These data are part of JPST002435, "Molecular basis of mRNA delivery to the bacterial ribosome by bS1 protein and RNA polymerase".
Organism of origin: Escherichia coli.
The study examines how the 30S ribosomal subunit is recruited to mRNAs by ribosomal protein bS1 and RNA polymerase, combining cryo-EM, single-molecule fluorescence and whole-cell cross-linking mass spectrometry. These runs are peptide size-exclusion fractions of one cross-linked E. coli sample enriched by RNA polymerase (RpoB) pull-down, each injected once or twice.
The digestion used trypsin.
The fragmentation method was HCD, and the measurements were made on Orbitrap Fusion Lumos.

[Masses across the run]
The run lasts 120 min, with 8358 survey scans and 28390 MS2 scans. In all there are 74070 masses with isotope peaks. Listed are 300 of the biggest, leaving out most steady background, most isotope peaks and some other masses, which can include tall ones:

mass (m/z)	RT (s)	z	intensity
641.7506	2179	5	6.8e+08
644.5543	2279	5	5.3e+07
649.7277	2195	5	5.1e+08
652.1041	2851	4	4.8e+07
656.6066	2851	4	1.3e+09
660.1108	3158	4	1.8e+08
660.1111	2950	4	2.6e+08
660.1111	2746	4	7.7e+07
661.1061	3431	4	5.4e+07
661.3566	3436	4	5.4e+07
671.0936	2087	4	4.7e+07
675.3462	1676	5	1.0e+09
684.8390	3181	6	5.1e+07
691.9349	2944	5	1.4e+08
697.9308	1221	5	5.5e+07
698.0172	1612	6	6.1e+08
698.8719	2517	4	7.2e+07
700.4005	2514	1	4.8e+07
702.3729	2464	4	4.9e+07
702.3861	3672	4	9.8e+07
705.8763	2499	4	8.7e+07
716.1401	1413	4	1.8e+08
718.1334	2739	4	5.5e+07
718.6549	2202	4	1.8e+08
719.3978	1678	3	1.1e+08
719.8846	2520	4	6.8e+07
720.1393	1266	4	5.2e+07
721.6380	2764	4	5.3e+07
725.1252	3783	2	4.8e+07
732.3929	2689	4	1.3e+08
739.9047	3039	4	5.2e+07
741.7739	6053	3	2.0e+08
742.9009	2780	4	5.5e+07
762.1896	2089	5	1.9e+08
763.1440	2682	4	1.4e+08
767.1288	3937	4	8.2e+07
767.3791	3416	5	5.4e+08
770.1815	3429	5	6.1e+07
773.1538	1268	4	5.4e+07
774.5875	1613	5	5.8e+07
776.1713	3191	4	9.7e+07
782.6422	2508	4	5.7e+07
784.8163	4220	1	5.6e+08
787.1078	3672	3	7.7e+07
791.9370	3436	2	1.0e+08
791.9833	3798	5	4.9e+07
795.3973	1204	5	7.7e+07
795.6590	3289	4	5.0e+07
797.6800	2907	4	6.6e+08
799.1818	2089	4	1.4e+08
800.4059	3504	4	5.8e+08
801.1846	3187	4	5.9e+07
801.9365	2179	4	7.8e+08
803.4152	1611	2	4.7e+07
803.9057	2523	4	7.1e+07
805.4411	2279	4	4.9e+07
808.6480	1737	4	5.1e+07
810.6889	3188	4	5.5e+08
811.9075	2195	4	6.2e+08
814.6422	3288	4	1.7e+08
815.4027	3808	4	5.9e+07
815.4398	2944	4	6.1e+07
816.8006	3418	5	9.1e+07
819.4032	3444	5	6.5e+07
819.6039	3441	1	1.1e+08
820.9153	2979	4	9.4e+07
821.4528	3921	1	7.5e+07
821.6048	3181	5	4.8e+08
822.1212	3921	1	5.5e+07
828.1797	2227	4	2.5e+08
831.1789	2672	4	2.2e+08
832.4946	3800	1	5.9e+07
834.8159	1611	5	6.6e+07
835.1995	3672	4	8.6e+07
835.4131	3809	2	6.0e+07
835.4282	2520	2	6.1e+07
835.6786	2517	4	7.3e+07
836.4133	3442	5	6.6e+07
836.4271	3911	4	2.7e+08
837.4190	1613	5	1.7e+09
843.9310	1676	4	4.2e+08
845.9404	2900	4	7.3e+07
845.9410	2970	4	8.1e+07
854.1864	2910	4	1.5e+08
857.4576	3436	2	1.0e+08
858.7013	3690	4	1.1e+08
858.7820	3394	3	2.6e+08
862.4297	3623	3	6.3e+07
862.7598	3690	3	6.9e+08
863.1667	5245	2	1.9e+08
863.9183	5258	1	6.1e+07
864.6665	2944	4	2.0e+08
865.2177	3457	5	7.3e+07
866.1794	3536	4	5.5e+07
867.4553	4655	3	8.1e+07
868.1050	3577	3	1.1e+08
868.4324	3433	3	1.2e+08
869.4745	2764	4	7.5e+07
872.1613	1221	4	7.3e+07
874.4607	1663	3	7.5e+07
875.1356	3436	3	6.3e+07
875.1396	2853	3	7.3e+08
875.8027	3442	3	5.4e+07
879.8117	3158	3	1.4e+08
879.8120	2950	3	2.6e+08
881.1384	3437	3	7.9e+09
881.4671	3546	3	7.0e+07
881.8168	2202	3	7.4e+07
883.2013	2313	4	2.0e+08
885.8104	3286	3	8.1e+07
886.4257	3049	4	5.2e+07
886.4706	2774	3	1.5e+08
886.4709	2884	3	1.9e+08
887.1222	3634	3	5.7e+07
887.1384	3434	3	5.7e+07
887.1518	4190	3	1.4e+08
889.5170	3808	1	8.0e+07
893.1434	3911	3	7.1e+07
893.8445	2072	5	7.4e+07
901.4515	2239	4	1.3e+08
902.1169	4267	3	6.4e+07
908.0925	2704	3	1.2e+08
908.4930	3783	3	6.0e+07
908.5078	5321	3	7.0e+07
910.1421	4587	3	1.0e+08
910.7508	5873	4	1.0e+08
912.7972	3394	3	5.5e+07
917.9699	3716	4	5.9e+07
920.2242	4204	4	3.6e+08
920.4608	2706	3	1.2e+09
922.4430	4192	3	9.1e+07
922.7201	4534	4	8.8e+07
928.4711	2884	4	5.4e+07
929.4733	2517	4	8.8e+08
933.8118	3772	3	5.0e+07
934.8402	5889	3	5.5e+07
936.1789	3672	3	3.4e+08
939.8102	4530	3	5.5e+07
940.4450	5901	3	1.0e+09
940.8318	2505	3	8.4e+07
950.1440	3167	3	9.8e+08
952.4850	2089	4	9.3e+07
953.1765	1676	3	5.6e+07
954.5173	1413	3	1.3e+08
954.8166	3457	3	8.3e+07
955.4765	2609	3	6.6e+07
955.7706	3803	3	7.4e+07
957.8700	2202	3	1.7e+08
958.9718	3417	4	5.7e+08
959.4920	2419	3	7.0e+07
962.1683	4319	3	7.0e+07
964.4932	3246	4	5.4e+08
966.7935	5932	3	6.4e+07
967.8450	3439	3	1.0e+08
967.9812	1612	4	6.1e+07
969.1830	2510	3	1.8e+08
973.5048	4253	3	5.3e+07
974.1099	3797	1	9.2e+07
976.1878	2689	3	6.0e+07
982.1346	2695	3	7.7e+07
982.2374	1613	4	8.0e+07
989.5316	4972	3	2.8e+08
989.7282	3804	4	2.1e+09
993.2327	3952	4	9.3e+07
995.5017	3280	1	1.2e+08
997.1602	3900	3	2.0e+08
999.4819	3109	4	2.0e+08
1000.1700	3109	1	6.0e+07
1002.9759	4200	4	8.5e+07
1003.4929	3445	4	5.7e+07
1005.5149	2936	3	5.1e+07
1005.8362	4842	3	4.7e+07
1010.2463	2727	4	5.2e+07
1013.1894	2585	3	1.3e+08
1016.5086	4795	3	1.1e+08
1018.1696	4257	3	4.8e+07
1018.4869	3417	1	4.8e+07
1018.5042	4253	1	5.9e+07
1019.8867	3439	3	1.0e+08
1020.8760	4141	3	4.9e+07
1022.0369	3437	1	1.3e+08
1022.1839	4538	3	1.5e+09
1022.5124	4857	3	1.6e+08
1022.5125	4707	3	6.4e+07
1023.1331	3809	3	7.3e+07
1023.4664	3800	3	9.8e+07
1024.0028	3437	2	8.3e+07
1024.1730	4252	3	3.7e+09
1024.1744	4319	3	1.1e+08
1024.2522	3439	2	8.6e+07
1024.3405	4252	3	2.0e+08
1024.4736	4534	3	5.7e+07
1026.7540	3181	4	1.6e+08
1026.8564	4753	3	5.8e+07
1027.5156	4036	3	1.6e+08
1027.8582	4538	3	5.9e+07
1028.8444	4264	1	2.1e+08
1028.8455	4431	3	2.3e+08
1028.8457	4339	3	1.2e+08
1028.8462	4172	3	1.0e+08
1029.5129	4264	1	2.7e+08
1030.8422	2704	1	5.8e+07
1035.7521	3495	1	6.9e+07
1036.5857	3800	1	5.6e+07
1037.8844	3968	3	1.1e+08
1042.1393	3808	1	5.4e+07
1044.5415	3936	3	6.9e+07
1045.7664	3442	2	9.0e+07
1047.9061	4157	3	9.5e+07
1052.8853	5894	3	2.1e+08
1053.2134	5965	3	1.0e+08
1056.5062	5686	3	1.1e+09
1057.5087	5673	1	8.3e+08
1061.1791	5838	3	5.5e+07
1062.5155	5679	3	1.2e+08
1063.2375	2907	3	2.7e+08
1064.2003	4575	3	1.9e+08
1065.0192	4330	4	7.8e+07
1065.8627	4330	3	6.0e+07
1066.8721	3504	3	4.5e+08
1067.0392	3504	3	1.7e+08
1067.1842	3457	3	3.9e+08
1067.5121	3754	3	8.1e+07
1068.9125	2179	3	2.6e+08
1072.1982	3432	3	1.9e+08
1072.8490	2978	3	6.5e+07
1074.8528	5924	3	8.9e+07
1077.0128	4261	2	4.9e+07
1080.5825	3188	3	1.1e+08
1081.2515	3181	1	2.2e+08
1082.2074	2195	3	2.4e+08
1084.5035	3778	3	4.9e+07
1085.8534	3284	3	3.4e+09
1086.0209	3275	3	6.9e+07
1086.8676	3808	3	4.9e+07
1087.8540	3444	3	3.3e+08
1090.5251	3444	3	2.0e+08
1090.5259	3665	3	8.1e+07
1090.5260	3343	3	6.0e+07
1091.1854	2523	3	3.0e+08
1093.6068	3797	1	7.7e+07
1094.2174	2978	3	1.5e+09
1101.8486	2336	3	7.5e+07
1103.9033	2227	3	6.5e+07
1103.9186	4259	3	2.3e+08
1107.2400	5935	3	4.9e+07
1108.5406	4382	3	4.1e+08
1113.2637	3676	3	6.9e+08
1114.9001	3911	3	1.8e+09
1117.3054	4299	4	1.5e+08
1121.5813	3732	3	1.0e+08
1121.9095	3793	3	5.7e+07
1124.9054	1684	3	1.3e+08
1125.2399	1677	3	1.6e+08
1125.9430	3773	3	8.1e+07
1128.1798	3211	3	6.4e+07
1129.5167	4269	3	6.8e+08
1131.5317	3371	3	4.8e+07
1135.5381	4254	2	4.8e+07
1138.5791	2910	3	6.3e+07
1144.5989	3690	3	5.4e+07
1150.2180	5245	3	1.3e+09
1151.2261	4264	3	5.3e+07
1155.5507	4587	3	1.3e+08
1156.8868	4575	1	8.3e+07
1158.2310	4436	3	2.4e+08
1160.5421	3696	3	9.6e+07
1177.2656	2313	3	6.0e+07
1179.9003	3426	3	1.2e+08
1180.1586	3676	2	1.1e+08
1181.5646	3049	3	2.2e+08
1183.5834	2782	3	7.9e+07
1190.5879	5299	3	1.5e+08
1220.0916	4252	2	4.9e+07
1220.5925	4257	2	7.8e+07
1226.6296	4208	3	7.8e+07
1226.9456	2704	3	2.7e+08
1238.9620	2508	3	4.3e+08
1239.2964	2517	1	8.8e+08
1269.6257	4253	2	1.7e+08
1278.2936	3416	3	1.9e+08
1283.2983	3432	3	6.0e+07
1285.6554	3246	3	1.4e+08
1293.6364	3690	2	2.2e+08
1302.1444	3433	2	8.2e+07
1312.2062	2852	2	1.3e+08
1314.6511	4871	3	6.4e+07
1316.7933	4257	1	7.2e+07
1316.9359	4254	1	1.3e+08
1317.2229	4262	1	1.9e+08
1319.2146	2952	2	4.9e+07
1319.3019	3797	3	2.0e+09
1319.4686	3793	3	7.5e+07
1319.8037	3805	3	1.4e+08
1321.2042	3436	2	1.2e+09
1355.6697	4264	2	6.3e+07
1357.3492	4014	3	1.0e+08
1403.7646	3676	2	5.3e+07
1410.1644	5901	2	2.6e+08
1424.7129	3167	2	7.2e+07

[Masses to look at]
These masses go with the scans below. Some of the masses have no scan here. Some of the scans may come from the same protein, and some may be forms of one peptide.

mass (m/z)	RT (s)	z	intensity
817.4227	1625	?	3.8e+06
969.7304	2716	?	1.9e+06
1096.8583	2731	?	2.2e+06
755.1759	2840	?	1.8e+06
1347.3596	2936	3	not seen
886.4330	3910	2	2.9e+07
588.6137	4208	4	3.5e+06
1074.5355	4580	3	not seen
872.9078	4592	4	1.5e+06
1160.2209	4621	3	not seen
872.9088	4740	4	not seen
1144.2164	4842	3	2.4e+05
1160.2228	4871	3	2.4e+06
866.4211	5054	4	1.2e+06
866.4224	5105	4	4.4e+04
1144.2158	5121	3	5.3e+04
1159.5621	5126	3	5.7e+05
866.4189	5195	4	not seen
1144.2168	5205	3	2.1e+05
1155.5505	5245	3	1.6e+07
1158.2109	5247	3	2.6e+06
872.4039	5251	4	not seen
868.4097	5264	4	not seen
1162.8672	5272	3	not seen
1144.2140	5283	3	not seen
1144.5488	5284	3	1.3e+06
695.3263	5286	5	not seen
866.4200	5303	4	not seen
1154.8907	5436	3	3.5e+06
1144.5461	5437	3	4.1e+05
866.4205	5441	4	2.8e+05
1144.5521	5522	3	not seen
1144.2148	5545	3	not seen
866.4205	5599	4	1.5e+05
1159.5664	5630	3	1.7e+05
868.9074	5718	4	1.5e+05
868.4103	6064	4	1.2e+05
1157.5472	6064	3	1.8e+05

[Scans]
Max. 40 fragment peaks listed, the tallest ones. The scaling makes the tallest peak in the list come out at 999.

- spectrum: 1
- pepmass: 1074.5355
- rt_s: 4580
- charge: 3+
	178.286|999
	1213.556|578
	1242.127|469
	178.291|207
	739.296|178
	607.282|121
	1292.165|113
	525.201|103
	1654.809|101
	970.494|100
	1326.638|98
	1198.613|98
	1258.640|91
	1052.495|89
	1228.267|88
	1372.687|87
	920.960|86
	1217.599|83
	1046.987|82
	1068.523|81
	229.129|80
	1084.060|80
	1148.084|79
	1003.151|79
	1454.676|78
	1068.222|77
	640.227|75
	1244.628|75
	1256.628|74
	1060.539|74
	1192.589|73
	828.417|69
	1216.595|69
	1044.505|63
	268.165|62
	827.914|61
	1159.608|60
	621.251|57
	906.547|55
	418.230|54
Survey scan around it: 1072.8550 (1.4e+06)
Assignments: 1213.556 y10, 607.282 y10^2, 1326.638 y11, 1654.809 y15, 827.914 y15^2, 920.960 y17^2, 970.494 y18^2, 1084.060 y20^2, 1148.084 y21^2, 1198.613 y22^2, 1242.127 y23^2, 1003.151 y27^3, 525.201 b4, 640.227 b5, 739.296 b6, 1068.523 precursor-18^3, 828.417 y15^2 iso1
Candidates, best first: {"VDYM[Oxidation]DVSTQQVVSVGASLIPFLEHDDANR": "90%"}
Protein: DNA-directed RNA polymerase subunit beta (rpoB, P0A8V4)

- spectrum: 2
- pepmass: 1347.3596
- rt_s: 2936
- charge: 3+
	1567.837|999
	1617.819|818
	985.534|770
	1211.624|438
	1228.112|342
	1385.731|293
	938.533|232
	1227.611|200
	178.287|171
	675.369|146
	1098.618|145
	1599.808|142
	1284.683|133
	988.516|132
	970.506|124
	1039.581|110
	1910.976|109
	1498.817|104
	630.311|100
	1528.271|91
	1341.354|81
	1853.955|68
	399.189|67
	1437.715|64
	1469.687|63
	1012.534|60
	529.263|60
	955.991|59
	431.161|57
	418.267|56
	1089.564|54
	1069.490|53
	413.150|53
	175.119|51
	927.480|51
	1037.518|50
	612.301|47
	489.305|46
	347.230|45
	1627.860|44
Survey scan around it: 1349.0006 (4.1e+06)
Assignments: none
Candidates, best first: unassigned

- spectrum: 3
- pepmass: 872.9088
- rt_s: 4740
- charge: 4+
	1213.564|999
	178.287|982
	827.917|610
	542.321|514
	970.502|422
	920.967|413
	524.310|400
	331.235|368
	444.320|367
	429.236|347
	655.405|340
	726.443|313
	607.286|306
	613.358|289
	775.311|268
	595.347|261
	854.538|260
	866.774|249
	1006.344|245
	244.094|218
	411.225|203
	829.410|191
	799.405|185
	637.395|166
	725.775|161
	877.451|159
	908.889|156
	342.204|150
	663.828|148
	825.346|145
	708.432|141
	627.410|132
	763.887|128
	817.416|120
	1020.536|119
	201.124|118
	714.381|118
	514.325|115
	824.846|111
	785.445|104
Assignments: 1213.564 y10, 607.286 y10^2, 663.828 y11^2, 763.887 y13^2, 799.405 y14^2, 827.917 y15^2, 877.451 y16^2, 920.967 y17^2, 970.502 y18^2, 244.094 b2, 1006.344 b8
Candidates, best first: {"DQVDYM[Oxidation]DVSTQQVVSVGASLIPFLEHDDANR + an aluminium ion in place of three protons (+23.958 Da) (site open)": "40%"}
Protein: DNA-directed RNA polymerase subunit beta (rpoB, P0A8V4), if the peptide is right

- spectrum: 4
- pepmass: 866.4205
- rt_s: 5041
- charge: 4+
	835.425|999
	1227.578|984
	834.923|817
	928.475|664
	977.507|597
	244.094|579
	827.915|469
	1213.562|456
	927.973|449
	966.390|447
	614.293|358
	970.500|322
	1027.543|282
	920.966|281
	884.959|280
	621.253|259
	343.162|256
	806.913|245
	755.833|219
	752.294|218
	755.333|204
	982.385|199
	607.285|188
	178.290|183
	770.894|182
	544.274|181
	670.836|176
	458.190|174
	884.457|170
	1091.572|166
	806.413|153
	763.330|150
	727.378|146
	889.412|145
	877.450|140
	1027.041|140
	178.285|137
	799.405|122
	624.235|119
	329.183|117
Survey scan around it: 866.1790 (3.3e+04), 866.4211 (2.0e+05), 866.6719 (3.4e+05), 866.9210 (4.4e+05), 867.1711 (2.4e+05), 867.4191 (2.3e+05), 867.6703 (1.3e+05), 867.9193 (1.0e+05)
Assignments: 1227.578 y10, 614.293 y10^2, 670.836 y11^2, 727.378 y12^2, 770.894 y13^2, 806.413 y14^2, 834.923 y15^2, 884.457 y16^2, 927.973 y17^2, 977.507 y18^2, 1027.041 y19^2, 244.094 b2, 343.162 b3, 458.190 b4, 621.253 b5, 752.294 b6, 966.390 b8, 329.183 internal-GASL, 806.913 y14^2 iso1, 835.425 y15^2 iso1, 884.959 y16^2 iso1, 928.475 y17^2 iso1, 1027.543 y19^2 iso1
Candidates, best first: {"DQVDYMDVSTQQVVSVGASLIPFLE[Methyl]HDDANR": "45%", "DQVDYMDVSTQQVVSVGASLIPFLEHD[Methyl]DANR": "20%", "DQVDYMDVSTQQVVSVGASLIPFLEHDD[Methyl]ANR": "20%"}
These differ only in where the modification sits.
Protein: DNA-directed RNA polymerase subunit beta (rpoB, P0A8V4)

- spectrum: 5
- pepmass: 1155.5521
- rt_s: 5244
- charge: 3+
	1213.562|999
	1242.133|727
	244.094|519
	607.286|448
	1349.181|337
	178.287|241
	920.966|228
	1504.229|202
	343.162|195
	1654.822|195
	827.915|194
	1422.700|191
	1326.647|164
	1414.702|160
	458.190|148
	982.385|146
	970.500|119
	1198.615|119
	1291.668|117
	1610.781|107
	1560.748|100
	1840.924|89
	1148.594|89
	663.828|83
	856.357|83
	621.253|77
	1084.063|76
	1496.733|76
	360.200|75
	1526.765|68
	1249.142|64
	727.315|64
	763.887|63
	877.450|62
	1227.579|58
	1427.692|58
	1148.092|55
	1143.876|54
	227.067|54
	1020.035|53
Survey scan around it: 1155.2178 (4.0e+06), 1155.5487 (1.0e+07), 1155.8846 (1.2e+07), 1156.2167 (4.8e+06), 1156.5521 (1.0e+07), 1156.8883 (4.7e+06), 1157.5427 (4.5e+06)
Against scan 1, this peptide measures about 243.05 Da heavier. The peaks in common include scan 1's y15, y15^2, y17^2, y18^2, y20^2, y21^2, y22^2 and y23^2.
Assignments: 360.200 y3, 727.315 y6, 856.357 y7, 1213.562 y10, 607.286 y10^2, 1326.647 y11, 663.828 y11^2, 1526.765 y13, 763.887 y13^2, 1654.822 y15, 827.915 y15^2, 877.450 y16^2, 1840.924 y17, 920.966 y17^2, 970.500 y18^2, 1020.035 y19^2, 1084.063 y20^2, 1148.092 y21^2, 1198.615 y22^2, 1242.133 y23^2, 1291.668 y24^2, 1349.181 y25^2, 1422.700 y26^2, 1504.229 y27^2, 244.094 b2, 343.162 b3, 458.190 b4, 621.253 b5, 982.385 b8, 227.067 b2-17, 1148.594 y21^2 iso1
Candidates, best first: {"DQVDYM[Oxidation]DVSTQQVVSVGASLIPFLEHDDANR": "99%"}
Protein: DNA-directed RNA polymerase subunit beta (rpoB, P0A8V4)

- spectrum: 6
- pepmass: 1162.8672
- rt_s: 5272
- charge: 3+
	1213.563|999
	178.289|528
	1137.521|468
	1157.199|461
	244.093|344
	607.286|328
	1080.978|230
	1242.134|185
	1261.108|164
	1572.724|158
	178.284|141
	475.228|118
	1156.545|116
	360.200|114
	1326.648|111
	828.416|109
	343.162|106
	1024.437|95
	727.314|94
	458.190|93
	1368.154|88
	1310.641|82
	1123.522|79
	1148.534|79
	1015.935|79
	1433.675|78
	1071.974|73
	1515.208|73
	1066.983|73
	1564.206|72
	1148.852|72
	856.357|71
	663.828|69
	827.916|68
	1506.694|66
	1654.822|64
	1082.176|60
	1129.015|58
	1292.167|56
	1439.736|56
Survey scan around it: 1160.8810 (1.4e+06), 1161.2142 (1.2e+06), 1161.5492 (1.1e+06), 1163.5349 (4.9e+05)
Assignments: 360.200 y3, 475.228 y4, 727.314 y6, 856.357 y7, 1213.563 y10, 607.286 y10^2, 1326.648 y11, 663.828 y11^2, 1439.736 y12, 1654.822 y15, 827.916 y15^2, 1242.134 y23^2, 1368.154 y25^2, 1433.675 y26^2, 1515.208 y27^2, 1572.724 y28^2, 244.093 b2, 343.162 b3, 458.190 b4, 1506.694 b27^2, 1564.206 b28^2, 1157.199 precursor-17^3, 828.416 y15^2 iso1
Candidates, best first: {"DQVDYMDVSTQQVVSVGASLIPFLEHDDANR + a calcium ion in place of two protons (+37.947 Da) (site open)": "40%"}
Protein: DNA-directed RNA polymerase subunit beta (rpoB, P0A8V4), if the peptide is right

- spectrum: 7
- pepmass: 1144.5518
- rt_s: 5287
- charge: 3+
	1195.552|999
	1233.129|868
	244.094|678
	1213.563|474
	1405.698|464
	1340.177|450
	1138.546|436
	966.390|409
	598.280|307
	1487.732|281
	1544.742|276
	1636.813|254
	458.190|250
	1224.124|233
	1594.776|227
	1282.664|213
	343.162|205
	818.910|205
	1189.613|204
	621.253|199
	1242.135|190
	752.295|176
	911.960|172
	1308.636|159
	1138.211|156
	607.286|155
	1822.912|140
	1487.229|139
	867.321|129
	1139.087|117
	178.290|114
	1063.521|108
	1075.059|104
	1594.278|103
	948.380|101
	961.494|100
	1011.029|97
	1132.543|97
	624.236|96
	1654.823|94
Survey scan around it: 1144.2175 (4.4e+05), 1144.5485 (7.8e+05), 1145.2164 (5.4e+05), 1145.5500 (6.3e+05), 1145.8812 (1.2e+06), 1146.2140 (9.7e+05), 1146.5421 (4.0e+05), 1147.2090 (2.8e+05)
Assignments: none
Candidates, best first: unidentified

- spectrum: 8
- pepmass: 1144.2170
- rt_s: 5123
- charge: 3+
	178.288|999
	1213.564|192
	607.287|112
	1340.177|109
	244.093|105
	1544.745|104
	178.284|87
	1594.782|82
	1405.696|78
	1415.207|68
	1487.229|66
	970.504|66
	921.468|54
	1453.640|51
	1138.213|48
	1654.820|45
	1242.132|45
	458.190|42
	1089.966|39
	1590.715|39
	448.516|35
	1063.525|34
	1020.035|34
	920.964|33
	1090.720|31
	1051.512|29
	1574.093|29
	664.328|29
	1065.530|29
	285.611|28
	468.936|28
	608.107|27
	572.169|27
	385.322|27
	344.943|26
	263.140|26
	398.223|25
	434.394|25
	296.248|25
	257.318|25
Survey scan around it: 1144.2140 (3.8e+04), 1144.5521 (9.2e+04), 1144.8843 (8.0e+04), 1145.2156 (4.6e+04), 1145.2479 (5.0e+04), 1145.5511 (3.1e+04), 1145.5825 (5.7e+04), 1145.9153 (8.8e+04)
Assignments: 1213.564 y10, 607.287 y10^2, 1654.820 y15, 920.964 y17^2, 970.504 y18^2, 1020.035 y19^2, 1242.132 y23^2, 1340.177 y25^2, 1405.696 y26^2, 1487.229 y27^2, 1544.745 y28^2, 244.093 b2, 458.190 b4, 1590.715 b14, 1138.213 precursor-18^3, 921.468 y17^2 iso1
Candidates, best first: {"DQVDYMD[Dehydrated]VSTQQVVSVGASLIPFLEHDDANR": "35%"}
Protein: DNA-directed RNA polymerase subunit beta (rpoB, P0A8V4), if the peptide is right

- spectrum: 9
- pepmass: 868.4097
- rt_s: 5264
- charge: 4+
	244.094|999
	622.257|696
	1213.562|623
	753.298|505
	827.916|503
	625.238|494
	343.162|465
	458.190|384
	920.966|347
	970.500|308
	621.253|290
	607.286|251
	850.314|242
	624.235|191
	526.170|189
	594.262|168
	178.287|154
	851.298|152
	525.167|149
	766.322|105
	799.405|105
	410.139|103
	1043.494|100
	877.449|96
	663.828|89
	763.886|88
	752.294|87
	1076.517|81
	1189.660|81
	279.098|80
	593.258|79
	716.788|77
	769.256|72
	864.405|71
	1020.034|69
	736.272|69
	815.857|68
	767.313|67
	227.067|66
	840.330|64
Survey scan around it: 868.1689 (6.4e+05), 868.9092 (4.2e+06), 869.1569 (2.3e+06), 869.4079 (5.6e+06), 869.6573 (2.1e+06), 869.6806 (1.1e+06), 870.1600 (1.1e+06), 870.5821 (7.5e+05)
Assignments: 1213.562 y10, 607.286 y10^2, 663.828 y11^2, 763.886 y13^2, 799.405 y14^2, 827.916 y15^2, 877.449 y16^2, 920.966 y17^2, 970.500 y18^2, 1020.034 y19^2, 1043.494 y28^3, 1076.517 y29^3, 244.094 b2, 343.162 b3, 458.190 b4, 621.253 b5, 752.294 b6, 227.067 b2-17, 593.258 a5, 279.098 internal-DY, 410.139 internal-DYM
Candidates, best first: {"DQVDYMDVSTQQVVSVGASLIPFLEHDDANR with a sodium ion in place of a proton (+21.982 Da); the site is not settled": "40%"}
Protein: DNA-directed RNA polymerase subunit beta (rpoB, P0A8V4), if the peptide is right

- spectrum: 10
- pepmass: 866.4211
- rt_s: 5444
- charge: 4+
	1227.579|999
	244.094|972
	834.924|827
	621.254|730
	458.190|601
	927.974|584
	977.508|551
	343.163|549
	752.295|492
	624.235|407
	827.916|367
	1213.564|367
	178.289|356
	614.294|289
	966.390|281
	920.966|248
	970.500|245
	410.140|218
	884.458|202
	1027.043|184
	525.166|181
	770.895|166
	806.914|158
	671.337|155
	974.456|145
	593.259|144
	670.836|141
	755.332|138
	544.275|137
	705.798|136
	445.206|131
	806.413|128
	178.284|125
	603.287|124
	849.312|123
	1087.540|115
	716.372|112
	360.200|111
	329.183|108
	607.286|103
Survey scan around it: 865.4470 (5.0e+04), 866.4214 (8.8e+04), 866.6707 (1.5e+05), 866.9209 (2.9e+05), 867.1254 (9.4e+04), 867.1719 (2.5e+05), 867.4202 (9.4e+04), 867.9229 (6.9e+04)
Assignments: none
Candidates, best first: unassigned

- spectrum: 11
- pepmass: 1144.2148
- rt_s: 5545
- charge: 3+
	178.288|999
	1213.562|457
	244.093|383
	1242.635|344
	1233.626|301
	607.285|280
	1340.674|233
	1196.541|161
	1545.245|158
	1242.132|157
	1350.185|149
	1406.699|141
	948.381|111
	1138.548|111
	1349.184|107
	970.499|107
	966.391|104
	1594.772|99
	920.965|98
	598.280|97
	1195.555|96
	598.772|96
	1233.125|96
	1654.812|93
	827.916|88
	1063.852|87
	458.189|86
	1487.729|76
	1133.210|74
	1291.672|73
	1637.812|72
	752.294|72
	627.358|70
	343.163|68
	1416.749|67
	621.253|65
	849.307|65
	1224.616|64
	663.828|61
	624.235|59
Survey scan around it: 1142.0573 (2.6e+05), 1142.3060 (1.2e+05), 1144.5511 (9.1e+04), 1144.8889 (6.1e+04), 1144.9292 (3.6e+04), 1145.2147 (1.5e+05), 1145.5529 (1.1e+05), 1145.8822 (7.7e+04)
Assignments: 1213.562 y10, 607.285 y10^2, 663.828 y11^2, 1654.812 y15, 827.916 y15^2, 920.965 y17^2, 970.499 y18^2, 1242.132 y23^2, 1291.672 y24^2, 244.093 b2, 343.163 b3, 458.189 b4, 621.253 b5, 752.294 b6, 849.307 b7, 948.381 b8, 1195.555 y10-18, 1196.541 y10-17, 598.280 y10-18^2, 598.772 y10-17^2, 1233.125 y23-18^2, 1233.626 y23-17^2, 1138.548 precursor-17^3, 1242.635 y23^2 iso1
Candidates, best first: {"DQVDYMD[Dehydrated]VSTQQVVSVGASLIPFLEHDDANR": "35%"}
Protein: DNA-directed RNA polymerase subunit beta (rpoB, P0A8V4), if the peptide is right

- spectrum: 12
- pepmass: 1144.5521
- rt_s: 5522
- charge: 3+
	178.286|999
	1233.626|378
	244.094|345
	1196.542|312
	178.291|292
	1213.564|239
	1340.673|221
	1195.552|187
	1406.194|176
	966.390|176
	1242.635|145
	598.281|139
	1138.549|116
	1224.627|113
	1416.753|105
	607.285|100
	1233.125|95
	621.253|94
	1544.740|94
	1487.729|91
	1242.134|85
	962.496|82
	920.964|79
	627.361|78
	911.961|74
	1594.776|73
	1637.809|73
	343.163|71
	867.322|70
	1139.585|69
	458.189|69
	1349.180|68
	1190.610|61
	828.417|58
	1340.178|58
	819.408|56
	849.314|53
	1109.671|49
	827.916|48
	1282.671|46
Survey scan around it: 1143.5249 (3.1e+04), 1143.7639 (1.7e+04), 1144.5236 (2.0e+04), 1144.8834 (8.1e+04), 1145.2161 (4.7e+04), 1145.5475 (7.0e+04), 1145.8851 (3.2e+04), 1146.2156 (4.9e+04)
Assignments: none
Candidates, best first: no reliable match

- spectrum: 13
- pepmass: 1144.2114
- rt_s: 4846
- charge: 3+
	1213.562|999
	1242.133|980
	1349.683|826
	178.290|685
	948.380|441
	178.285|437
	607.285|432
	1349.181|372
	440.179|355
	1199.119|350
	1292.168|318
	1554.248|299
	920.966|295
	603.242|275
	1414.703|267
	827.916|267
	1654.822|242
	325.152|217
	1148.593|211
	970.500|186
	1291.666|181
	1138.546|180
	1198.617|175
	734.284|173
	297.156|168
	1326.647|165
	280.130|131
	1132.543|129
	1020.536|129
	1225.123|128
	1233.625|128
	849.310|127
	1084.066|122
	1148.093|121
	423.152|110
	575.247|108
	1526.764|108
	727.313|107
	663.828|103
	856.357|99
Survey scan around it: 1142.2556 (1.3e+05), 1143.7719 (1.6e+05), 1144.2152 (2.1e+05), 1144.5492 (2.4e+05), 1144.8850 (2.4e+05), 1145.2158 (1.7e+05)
Against scan 5, this peptide measures about 34.02 Da lighter. Recurring here: scan 5's y17^2, y18^2, y20^2, y21^2, y22^2, y23^2, y24^2 and y25^2. Moved by the same mass: scan 5's b8 to 948.380.
Assignments: 727.313 y6, 856.357 y7, 1213.562 y10, 607.285 y10^2, 1326.647 y11, 663.828 y11^2, 1526.764 y13, 1654.822 y15, 827.916 y15^2, 920.966 y17^2, 970.500 y18^2, 1084.066 y20^2, 1148.093 y21^2, 1198.617 y22^2, 1242.133 y23^2, 1291.666 y24^2, 1349.181 y25^2, 1414.703 y26^2, 325.152 b3, 440.179 b4, 603.242 b5, 734.284 b6, 849.310 b7, 948.380 b8, 1233.625 y23-17^2, 423.152 b4-17, 297.156 a3, 575.247 a5, 1138.546 precursor-17^3, 1148.593 y21^2 iso1, 1199.119 y22^2 iso1, 1292.168 y24^2 iso1, 1349.683 y25^2 iso1
Candidates, best first: {"D[Dehydrated]QVDYMDVSTQQVVSVGASLIPFLEHDDANR": "75%", "DQVD[Dehydrated]YMDVSTQQVVSVGASLIPFLEHDDANR": "15%"}
These differ only in where the modification sits.
Protein: DNA-directed RNA polymerase subunit beta (rpoB, P0A8V4)

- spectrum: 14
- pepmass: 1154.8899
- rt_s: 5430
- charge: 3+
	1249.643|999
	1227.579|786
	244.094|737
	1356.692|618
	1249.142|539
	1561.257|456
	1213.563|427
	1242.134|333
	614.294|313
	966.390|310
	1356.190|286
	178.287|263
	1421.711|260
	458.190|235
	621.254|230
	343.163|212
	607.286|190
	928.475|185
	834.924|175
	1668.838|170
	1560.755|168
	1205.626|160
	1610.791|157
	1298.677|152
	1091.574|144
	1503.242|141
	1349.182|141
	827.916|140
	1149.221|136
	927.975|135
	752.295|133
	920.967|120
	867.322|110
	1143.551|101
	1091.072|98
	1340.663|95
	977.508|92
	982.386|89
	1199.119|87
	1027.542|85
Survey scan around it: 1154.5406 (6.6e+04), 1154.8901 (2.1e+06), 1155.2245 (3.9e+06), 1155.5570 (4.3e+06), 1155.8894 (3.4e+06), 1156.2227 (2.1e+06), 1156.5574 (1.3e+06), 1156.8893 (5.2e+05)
Assignments: none
Candidates, best first: none found

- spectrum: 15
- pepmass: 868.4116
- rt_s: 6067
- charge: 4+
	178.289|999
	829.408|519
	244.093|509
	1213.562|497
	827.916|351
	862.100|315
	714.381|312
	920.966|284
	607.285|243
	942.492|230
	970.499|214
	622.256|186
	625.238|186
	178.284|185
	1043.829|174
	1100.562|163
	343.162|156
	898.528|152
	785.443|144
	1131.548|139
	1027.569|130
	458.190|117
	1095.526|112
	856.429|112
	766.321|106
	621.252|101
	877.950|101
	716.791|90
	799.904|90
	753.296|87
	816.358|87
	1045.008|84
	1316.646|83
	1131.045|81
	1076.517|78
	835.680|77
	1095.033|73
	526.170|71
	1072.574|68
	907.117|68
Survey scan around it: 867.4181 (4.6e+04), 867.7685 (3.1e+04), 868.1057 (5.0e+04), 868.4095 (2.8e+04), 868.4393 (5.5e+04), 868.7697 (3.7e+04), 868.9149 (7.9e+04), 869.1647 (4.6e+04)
Assignments: 1213.562 y10, 607.285 y10^2, 827.916 y15^2, 920.966 y17^2, 970.499 y18^2, 907.117 y25^3, 1076.517 y29^3, 244.093 b2, 343.162 b3, 458.190 b4, 621.252 b5
Candidates, best first: {"DQVDYMDVSTQQVVSVGASLIPFLEHDDANR + a sodium ion in place of a proton (+21.982 Da) (site open)": "40%"}
Protein: DNA-directed RNA polymerase subunit beta (rpoB, P0A8V4), if the peptide is right

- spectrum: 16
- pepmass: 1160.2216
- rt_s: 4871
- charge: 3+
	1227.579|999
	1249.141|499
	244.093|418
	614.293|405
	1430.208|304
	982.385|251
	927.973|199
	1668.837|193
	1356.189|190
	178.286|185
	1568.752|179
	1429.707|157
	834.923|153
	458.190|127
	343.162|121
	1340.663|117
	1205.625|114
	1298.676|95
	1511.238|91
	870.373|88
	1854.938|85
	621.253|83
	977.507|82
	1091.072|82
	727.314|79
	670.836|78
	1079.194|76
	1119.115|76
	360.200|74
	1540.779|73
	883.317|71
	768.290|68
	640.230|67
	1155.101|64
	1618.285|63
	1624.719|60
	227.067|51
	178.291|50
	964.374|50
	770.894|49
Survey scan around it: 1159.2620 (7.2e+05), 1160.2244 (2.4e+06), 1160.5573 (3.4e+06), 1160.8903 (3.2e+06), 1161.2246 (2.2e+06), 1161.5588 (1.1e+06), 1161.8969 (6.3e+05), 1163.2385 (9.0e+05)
Compared with scan 5, this peptide measures about 14.01 Da heavier. Shared peaks include scan 5's b2, b3, b4, b5, b8, y3 and y6. Shifted by that mass, divided by the ion's charge: scan 5's y7 to 870.373, y10 to 1227.579, y10^2 to 614.293, y11 to 1340.663, y11^2 to 670.836.
Assignments: 360.200 y3, 727.314 y6, 870.373 y7, 1227.579 y10, 614.293 y10^2, 1340.663 y11, 670.836 y11^2, 1540.779 y13, 770.894 y13^2, 1668.837 y15, 834.923 y15^2, 1854.938 y17, 927.973 y17^2, 977.507 y18^2, 1091.072 y20^2, 1155.101 y21^2, 1205.625 y22^2, 1249.141 y23^2, 1298.676 y24^2, 1356.189 y25^2, 1429.707 y26^2, 1511.238 y27^2, 1568.752 y28^2, 1618.285 y29^2, 1079.194 y29^3, 244.093 b2, 343.162 b3, 458.190 b4, 621.253 b5, 768.290 b6, 883.317 b7, 982.385 b8, 1624.719 b14, 227.067 b2-17, 964.374 b8-18, 1430.208 y26^2 iso1
Candidates, best first: {"DQVDYM[Oxidation]DVSTQQVVSVGASLIPFLE[Methyl]HDDANR": "85%"}
Protein: DNA-directed RNA polymerase subunit beta (rpoB, P0A8V4)

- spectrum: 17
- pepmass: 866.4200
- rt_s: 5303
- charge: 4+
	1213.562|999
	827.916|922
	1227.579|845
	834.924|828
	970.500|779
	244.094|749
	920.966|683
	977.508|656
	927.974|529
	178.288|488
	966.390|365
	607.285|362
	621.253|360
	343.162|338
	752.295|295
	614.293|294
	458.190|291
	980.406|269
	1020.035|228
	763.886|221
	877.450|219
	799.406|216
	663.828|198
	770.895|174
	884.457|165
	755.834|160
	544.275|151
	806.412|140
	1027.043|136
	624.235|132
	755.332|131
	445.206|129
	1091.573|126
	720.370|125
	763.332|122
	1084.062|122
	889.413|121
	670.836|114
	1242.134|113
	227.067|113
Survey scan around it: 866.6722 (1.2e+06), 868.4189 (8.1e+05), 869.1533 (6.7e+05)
Assignments: none
Candidates, best first: no confident match

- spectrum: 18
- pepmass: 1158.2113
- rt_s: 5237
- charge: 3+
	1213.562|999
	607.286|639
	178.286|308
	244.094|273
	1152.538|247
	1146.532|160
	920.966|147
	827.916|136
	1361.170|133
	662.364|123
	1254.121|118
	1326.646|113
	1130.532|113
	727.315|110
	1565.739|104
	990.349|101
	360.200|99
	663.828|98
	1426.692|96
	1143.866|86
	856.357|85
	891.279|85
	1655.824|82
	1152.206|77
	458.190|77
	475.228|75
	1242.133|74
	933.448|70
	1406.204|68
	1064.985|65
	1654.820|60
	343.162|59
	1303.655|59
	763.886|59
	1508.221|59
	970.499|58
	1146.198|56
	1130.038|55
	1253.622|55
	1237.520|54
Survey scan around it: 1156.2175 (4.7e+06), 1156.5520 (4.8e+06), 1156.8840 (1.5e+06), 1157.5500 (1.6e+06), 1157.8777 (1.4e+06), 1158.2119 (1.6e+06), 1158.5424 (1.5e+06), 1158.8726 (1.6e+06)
Relative to scan 5, the neutral mass is about 7.98 Da heavier. Shared peaks include that scan's y11, y11^2, y13^2, y15, y15^2, y17^2, y18^2 and y23^2. Moved by the same mass, divided by the ion's charge: that scan's b8 to 990.349, y26^2 to 1426.692, y27^2 to 1508.221.
Assignments: 360.200 y3, 475.228 y4, 727.315 y6, 856.357 y7, 1213.562 y10, 607.286 y10^2, 1326.646 y11, 663.828 y11^2, 763.886 y13^2, 1654.820 y15, 827.916 y15^2, 920.966 y17^2, 970.499 y18^2, 1242.133 y23^2, 1361.170 y25^2, 1426.692 y26^2, 1508.221 y27^2, 1565.739 y28^2, 244.094 b2, 343.162 b3, 458.190 b4, 891.279 b7, 990.349 b8, 1152.206 precursor-18^3, 1152.538 precursor-17^3, 1655.824 y15 iso1
Candidates, best first: {"DQVDYMDVSTQQVVSVGASLIPFLEHDDANR + an aluminium ion in place of three protons (+23.958 Da) (site open)": "90%"}
Protein: DNA-directed RNA polymerase subunit beta (rpoB, P0A8V4)

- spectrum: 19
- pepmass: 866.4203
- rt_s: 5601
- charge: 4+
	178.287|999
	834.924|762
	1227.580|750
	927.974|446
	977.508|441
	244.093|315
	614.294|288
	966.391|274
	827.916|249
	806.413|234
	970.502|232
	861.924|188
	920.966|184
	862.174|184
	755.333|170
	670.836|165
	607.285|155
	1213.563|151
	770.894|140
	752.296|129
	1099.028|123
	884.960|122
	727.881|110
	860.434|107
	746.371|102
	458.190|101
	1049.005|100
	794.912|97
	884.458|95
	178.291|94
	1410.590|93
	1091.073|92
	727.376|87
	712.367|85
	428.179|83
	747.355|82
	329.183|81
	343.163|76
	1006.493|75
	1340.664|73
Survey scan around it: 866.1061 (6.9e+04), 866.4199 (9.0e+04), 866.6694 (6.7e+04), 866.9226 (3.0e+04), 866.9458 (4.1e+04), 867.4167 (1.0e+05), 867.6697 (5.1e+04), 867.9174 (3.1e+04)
Assignments: 1227.580 y10, 614.294 y10^2, 1340.664 y11, 670.836 y11^2, 727.376 y12^2, 770.894 y13^2, 806.413 y14^2, 834.924 y15^2, 884.458 y16^2, 927.974 y17^2, 977.508 y18^2, 1091.073 y20^2, 244.093 b2, 343.163 b3, 458.190 b4, 752.296 b6, 966.391 b8, 1410.590 b12, 861.924 precursor-18^4, 329.183 internal-GASL, 727.881 y12^2 iso1, 862.174 precursor-18^4 iso1, 884.960 y16^2 iso1
Candidates, best first: {"DQVDYMDVSTQQVVSVGASLIPFLE[Methyl]HDDANR": "45%", "DQVDYMDVSTQQVVSVGASLIPFLEHD[Methyl]DANR": "20%", "DQVDYMDVSTQQVVSVGASLIPFLEHDD[Methyl]ANR": "20%"}
These differ only in where the modification sits.
Protein: DNA-directed RNA polymerase subunit beta (rpoB, P0A8V4), if the peptide is right

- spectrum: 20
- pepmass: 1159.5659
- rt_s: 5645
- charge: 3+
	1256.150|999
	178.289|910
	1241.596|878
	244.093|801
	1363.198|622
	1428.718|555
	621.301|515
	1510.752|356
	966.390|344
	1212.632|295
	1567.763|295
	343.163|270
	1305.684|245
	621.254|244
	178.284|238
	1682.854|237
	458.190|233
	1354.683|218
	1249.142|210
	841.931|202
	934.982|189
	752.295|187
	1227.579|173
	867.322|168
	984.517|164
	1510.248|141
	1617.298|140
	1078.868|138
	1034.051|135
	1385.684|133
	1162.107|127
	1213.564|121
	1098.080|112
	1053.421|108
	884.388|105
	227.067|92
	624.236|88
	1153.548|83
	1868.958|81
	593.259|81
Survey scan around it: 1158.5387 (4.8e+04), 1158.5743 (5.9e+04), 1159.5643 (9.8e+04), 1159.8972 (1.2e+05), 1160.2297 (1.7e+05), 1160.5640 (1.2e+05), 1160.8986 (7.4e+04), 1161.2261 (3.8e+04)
Assignments: none
Candidates, best first: none found

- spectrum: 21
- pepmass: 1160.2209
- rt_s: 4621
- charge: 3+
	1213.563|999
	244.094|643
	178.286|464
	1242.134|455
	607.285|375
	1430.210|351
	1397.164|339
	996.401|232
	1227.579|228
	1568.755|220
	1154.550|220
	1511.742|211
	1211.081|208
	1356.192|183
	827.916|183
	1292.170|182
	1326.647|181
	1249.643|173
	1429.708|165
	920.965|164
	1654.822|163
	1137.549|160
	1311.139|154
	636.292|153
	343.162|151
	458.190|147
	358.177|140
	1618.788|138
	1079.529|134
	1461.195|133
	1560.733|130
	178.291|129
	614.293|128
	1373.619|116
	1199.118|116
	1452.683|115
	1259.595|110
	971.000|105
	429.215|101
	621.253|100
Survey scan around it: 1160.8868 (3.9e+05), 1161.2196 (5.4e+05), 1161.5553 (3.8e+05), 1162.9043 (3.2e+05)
Assignments: none
Candidates, best first: no peptide assigned

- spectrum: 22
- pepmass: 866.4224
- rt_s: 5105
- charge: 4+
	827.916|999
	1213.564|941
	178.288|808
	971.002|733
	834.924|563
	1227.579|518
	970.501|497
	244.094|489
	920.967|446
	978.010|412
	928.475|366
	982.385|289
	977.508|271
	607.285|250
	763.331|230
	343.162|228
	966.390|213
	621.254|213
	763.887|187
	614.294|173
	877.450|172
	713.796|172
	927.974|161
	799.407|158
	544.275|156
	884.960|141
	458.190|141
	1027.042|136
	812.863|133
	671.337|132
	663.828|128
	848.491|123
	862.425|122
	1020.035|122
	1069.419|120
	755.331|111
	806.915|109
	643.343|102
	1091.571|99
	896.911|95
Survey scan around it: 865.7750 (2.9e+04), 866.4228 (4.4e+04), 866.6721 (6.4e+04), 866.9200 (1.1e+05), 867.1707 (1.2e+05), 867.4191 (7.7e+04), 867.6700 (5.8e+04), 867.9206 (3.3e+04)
Assignments: none
Candidates, best first: none found

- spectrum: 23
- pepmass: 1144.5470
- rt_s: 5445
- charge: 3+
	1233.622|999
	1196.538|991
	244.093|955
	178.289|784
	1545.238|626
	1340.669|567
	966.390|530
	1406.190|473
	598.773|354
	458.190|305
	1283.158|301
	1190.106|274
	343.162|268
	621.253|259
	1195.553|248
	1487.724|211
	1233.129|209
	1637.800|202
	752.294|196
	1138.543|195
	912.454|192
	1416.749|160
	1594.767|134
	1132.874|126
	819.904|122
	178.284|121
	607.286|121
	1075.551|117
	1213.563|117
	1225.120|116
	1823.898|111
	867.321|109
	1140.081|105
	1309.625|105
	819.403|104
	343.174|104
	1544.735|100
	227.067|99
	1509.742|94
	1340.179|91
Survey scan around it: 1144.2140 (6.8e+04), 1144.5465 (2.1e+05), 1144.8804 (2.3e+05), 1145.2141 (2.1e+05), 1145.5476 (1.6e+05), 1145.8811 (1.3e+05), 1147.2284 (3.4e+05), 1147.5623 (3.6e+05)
Assignments: none
Candidates, best first: unassigned

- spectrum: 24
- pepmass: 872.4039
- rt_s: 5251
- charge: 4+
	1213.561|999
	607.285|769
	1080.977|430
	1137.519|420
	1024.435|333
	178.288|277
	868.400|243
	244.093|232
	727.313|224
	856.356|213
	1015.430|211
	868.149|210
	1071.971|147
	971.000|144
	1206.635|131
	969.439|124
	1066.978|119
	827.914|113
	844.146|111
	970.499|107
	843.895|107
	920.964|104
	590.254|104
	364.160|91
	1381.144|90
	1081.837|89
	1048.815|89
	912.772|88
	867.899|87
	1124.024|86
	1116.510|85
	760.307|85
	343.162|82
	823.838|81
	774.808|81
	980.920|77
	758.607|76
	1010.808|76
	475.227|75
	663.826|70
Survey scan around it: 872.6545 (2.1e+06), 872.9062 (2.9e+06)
Assignments: 475.227 y4, 590.254 y5, 727.313 y6, 364.160 y6^2, 856.356 y7, 969.439 y8, 1116.510 y9, 1213.561 y10, 607.285 y10^2, 663.826 y11^2, 827.914 y15^2, 920.964 y17^2, 970.499 y18^2, 1048.815 y28^3, 1081.837 y29^3, 244.093 b2, 343.162 b3, 867.899 precursor-18^4, 868.149 precursor-17^4, 868.400 precursor-17^4 iso1, 971.000 y18^2 iso1
Candidates, best first: {"DQVDYMDVSTQQVVSVGASLIPFLEHDDANR + a calcium ion in place of two protons (+37.947 Da) (site open)": "40%"}
Protein: DNA-directed RNA polymerase subunit beta (rpoB, P0A8V4), if the peptide is right

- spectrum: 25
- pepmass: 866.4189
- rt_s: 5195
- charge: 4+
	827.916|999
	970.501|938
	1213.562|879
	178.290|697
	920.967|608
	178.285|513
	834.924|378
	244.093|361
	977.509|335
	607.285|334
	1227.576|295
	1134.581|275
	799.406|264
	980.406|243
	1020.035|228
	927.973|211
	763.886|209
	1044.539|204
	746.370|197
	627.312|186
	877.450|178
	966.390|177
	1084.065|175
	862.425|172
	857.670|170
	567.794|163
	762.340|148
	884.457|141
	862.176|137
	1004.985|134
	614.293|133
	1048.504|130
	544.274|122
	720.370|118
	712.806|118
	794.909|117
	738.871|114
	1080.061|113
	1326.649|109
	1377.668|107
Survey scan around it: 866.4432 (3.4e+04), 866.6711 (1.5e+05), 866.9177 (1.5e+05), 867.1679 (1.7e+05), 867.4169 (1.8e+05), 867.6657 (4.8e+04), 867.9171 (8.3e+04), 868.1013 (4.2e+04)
Assignments: none
Candidates, best first: unidentified

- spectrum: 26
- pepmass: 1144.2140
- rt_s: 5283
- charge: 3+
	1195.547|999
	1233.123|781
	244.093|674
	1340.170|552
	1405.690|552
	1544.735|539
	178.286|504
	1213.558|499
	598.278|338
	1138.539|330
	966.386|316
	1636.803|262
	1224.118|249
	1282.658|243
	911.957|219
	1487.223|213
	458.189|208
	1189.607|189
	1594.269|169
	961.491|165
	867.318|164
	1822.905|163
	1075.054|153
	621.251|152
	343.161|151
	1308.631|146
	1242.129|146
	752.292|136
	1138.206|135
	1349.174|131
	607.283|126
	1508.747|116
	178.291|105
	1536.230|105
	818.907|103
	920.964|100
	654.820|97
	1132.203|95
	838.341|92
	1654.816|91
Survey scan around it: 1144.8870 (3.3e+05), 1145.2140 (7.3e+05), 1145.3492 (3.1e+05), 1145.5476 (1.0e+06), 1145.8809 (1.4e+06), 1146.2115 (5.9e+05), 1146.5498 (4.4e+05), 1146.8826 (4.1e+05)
Assignments: none
Candidates, best first: unidentified

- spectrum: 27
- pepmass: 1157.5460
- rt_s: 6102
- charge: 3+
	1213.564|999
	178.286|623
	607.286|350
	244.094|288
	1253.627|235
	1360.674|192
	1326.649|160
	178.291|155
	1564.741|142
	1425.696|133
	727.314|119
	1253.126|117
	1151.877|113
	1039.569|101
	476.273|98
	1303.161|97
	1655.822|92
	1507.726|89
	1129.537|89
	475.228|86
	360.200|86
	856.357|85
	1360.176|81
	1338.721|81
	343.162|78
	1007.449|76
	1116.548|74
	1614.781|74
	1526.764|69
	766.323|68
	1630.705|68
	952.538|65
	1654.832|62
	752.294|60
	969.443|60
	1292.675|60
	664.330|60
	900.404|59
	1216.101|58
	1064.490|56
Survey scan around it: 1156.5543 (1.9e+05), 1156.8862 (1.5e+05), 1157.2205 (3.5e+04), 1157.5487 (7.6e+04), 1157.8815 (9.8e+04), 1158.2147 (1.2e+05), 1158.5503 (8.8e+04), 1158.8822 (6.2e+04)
Assignments: 360.200 y3, 475.228 y4, 727.314 y6, 856.357 y7, 969.443 y8, 1213.564 y10, 607.286 y10^2, 1326.649 y11, 1526.764 y13, 1654.832 y15, 1360.176 y25^2, 1425.696 y26^2, 1564.741 y28^2, 244.094 b2, 343.162 b3, 752.294 b6, 1630.705 b14, 1151.877 precursor-17^3, 1360.674 y25^2 iso1, 1655.822 y15 iso1
Candidates, best first: {"DQVDYMDVSTQQVVSVGASLIPFLEHDDANR, carrying a sodium ion in place of a proton (+21.982 Da) at an undetermined site": "40%"}
Protein: DNA-directed RNA polymerase subunit beta (rpoB, P0A8V4), if the peptide is right

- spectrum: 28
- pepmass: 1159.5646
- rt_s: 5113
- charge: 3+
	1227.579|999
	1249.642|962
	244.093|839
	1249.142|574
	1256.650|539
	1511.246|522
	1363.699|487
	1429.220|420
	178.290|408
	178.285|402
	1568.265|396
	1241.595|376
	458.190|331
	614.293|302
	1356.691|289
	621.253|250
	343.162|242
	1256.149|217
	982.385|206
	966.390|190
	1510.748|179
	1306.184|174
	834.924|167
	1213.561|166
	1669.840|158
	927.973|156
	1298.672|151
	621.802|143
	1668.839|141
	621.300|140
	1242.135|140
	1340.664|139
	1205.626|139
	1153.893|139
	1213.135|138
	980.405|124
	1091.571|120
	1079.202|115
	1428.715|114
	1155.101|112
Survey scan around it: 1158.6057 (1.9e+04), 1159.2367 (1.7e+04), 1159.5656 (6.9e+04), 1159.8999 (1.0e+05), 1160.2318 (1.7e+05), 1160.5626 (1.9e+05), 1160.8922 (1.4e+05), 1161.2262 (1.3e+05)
Assignments: none
Candidates, best first: none found

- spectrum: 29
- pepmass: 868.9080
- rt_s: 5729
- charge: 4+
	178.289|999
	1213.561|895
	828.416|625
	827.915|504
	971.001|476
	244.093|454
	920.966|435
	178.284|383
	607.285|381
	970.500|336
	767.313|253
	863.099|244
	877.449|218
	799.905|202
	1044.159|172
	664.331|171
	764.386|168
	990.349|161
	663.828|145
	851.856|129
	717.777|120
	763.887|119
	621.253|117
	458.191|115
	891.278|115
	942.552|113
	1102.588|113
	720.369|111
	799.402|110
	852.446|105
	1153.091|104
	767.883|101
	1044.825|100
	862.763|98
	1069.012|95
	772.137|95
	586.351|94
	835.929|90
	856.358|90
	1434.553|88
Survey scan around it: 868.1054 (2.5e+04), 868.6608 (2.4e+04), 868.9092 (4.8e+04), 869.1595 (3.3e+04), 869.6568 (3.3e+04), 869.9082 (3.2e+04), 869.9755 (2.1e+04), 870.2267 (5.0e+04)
The same neutral mass as scan 18, at another charge, but 8 min later. The peaks in common include that scan's y7, y10, y10^2, y11^2, y13^2, y15^2, y17^2 and y18^2.
Assignments: 856.358 y7, 1213.561 y10, 607.285 y10^2, 663.828 y11^2, 720.369 y12^2, 763.887 y13^2, 799.402 y14^2, 827.915 y15^2, 877.449 y16^2, 920.966 y17^2, 970.500 y18^2, 1044.159 y28^3, 244.093 b2, 458.191 b4, 621.253 b5, 891.278 b7, 990.349 b8, 1434.553 b12, 664.331 y11^2 iso1, 764.386 y13^2 iso1, 799.905 y14^2 iso1, 828.416 y15^2 iso1, 971.001 y18^2 iso1
Candidates, best first: {"DQVDYMDVSTQQVVSVGASLIPFLEHDDANR + an aluminium ion in place of three protons (+23.958 Da) (site open)": "90%"}
Protein: DNA-directed RNA polymerase subunit beta (rpoB, P0A8V4)

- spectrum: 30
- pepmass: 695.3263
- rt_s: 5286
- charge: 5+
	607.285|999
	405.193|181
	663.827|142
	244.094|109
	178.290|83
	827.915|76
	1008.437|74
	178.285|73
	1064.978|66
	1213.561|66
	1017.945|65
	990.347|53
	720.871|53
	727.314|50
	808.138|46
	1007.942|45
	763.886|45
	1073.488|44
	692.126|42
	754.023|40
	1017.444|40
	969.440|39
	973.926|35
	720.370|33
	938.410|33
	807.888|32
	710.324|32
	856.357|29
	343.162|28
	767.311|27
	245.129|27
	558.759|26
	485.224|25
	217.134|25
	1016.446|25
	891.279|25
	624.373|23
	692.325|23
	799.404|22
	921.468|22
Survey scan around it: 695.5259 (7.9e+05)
Assignments: 727.314 y6, 856.357 y7, 969.440 y8, 485.224 y8^2, 558.759 y9^2, 1213.561 y10, 607.285 y10^2, 405.193 y10^3, 663.827 y11^2, 720.370 y12^2, 763.886 y13^2, 799.404 y14^2, 827.915 y15^2, 244.094 b2, 343.162 b3, 891.279 b7, 990.347 b8, 217.134 internal-PF-28, 245.129 internal-PF, 720.871 y12^2 iso1
Candidates, best first: {"DQVDYMDVSTQQVVSVGASLIPFLEHDDANR with an aluminium ion in place of three protons (+23.958 Da); the site is not settled": "40%"}
Protein: DNA-directed RNA polymerase subunit beta (rpoB, P0A8V4), if the peptide is right

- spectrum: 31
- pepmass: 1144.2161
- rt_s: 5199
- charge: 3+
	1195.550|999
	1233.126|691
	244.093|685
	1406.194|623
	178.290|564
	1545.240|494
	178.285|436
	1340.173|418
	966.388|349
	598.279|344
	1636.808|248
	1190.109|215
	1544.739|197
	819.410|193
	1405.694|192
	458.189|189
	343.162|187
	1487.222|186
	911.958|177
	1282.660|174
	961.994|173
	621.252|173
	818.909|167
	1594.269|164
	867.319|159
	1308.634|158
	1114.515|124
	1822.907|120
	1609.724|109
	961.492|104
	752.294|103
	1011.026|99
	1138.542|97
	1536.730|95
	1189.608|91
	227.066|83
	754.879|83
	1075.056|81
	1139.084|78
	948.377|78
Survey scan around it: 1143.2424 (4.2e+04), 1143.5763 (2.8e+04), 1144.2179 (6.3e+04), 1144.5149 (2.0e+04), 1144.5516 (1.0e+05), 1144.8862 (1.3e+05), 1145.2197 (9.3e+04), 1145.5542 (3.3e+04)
Assignments: 1195.550 y10, 598.279 y10^2, 1308.634 y11, 754.879 y13^2, 1636.808 y15, 818.909 y15^2, 1822.907 y17, 911.958 y17^2, 961.492 y18^2, 1011.026 y19^2, 1075.056 y20^2, 1139.084 y21^2, 1189.608 y22^2, 1233.126 y23^2, 1282.660 y24^2, 1340.173 y25^2, 1405.694 y26^2, 1487.222 y27^2, 1544.739 y28^2, 1594.269 y29^2, 244.093 b2, 343.162 b3, 458.189 b4, 621.252 b5, 752.294 b6, 867.319 b7, 966.388 b8, 227.066 b2-17, 948.377 b8-18, 1138.542 precursor-17^3, 819.410 y15^2 iso1, 961.994 y18^2 iso1, 1190.109 y22^2 iso1, 1406.194 y26^2 iso1, 1545.240 y28^2 iso1
Candidates, best first: {"DQVDYMDVSTQQVVSVGASLIPFLEHDD[Dehydrated]ANR": "30%", "DQVDYMDVSTQQVVSVGASLIPFLEHD[Dehydrated]DANR": "30%", "DQVDYMDVSTQQVVSVGASLIPFLE[Dehydrated]HDDANR": "20%"}
These differ only in where the modification sits.
Protein: DNA-directed RNA polymerase subunit beta (rpoB, P0A8V4)

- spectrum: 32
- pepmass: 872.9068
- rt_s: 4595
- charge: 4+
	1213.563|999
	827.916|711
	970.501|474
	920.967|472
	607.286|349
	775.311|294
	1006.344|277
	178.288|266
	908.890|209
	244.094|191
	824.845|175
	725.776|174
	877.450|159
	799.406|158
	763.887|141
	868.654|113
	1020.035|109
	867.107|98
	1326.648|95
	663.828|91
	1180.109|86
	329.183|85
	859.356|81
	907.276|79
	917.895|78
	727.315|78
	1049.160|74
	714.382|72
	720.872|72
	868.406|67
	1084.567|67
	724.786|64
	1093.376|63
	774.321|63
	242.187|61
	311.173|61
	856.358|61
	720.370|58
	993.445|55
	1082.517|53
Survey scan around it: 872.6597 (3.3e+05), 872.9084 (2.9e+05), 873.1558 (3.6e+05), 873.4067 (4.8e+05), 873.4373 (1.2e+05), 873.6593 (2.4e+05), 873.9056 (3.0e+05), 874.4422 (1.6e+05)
Relative to scan 18, the neutral mass is about 15.99 Da heavier. The peaks in common include that scan's y10, y10^2, y11, y11^2, y13^2, y15^2, y17^2 and y18^2. Shifted by that mass: scan 18's b7 to 907.276, b8 to 1006.344.
Assignments: 727.315 y6, 856.358 y7, 1213.563 y10, 607.286 y10^2, 1326.648 y11, 663.828 y11^2, 720.370 y12^2, 763.887 y13^2, 799.406 y14^2, 827.916 y15^2, 877.450 y16^2, 920.967 y17^2, 970.501 y18^2, 1020.035 y19^2, 1082.517 y29^3, 244.094 b2, 907.276 b7, 1006.344 b8, 1093.376 b9, 868.406 precursor-18^4, 868.654 precursor-17^4, 329.183 internal-GASL, 720.872 y12^2 iso1
Candidates, best first: {"DQVDYM[Oxidation]DVSTQQVVSVGASLIPFLEHDDANR plus an aluminium ion in place of three protons (+23.958 Da), site not determined": "90%"}
Protein: DNA-directed RNA polymerase subunit beta (rpoB, P0A8V4)

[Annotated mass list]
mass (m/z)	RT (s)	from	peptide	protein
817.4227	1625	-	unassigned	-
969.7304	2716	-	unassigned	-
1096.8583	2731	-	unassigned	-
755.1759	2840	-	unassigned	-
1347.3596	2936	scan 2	unassigned	-
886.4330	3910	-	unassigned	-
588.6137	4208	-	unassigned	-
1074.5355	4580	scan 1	VDYM[Oxidation]DVSTQQVVSVGASLIPFLEHDDANR	rpoB
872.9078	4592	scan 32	DQVDYM[Oxidation]DVSTQQVVSVGASLIPFLEHDDANR, carrying an aluminium ion in place of three protons (+23.958 Da) at an undetermined site	rpoB
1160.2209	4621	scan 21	unassigned	-
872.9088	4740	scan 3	DQVDYM[Oxidation]DVSTQQVVSVGASLIPFLEHDDANR with an aluminium ion in place of three protons (+23.958 Da); the site is not settled (only a guess)	rpoB, if the peptide is right
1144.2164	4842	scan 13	D[Dehydrated]QVDYMDVSTQQVVSVGASLIPFLEHDDANR (site uncertain)	rpoB
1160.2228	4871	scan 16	DQVDYM[Oxidation]DVSTQQVVSVGASLIPFLE[Methyl]HDDANR	rpoB
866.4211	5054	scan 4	DQVDYMDVSTQQVVSVGASLIPFLE[Methyl]HDDANR (site uncertain)	rpoB
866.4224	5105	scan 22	unassigned	-
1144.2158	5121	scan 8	DQVDYMD[Dehydrated]VSTQQVVSVGASLIPFLEHDDANR (only a guess)	rpoB, if the peptide is right
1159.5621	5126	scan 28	unassigned	-
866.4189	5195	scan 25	unassigned	-
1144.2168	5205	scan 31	DQVDYMDVSTQQVVSVGASLIPFLEHDD[Dehydrated]ANR (site uncertain)	rpoB
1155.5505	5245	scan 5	DQVDYM[Oxidation]DVSTQQVVSVGASLIPFLEHDDANR	rpoB
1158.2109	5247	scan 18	DQVDYMDVSTQQVVSVGASLIPFLEHDDANR, carrying an aluminium ion in place of three protons (+23.958 Da) at an undetermined site	rpoB
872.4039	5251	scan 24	DQVDYMDVSTQQVVSVGASLIPFLEHDDANR with a calcium ion in place of two protons (+37.947 Da) (unlocalised) (only a guess)	rpoB, if the peptide is right
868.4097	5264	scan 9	DQVDYMDVSTQQVVSVGASLIPFLEHDDANR + a sodium ion in place of a proton (+21.982 Da) (site open) (only a guess)	rpoB, if the peptide is right
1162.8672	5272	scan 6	DQVDYMDVSTQQVVSVGASLIPFLEHDDANR with a calcium ion in place of two protons (+37.947 Da); the site is not settled (only a guess)	rpoB, if the peptide is right
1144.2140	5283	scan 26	unassigned	-
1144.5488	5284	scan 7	unassigned	-
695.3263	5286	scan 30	DQVDYMDVSTQQVVSVGASLIPFLEHDDANR and an aluminium ion in place of three protons (+23.958 Da), position not fixed by the fragments (only a guess)	rpoB, if the peptide is right
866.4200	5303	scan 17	unassigned	-
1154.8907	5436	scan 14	unassigned	-
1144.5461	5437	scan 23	unassigned	-
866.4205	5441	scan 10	unassigned	-
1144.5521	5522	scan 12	unassigned	-
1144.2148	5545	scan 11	DQVDYMD[Dehydrated]VSTQQVVSVGASLIPFLEHDDANR (only a guess)	rpoB, if the peptide is right
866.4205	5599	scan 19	DQVDYMDVSTQQVVSVGASLIPFLE[Methyl]HDDANR (only a guess)	rpoB, if the peptide is right
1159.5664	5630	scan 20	unassigned	-
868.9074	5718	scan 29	DQVDYMDVSTQQVVSVGASLIPFLEHDDANR, carrying an aluminium ion in place of three protons (+23.958 Da) at an undetermined site	rpoB
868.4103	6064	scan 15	DQVDYMDVSTQQVVSVGASLIPFLEHDDANR, carrying a sodium ion in place of a proton (+21.982 Da) at an undetermined site (only a guess)	rpoB, if the peptide is right
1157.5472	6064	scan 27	DQVDYMDVSTQQVVSVGASLIPFLEHDDANR and a sodium ion in place of a proton (+21.982 Da), position not fixed by the fragments (only a guess)	rpoB, if the peptide is right

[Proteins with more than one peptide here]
- Scans 1, 4, 5, 13, 16, 18, 29, 31 and 32: 2 peptides of DNA-directed RNA polymerase subunit beta (rpoB, P0A8V4). These scans cover residues 648-678 of its 1342 residues. Scans 3, 6, 8, 9, 11, 15, 19, 24, 27 and 30 may belong here too.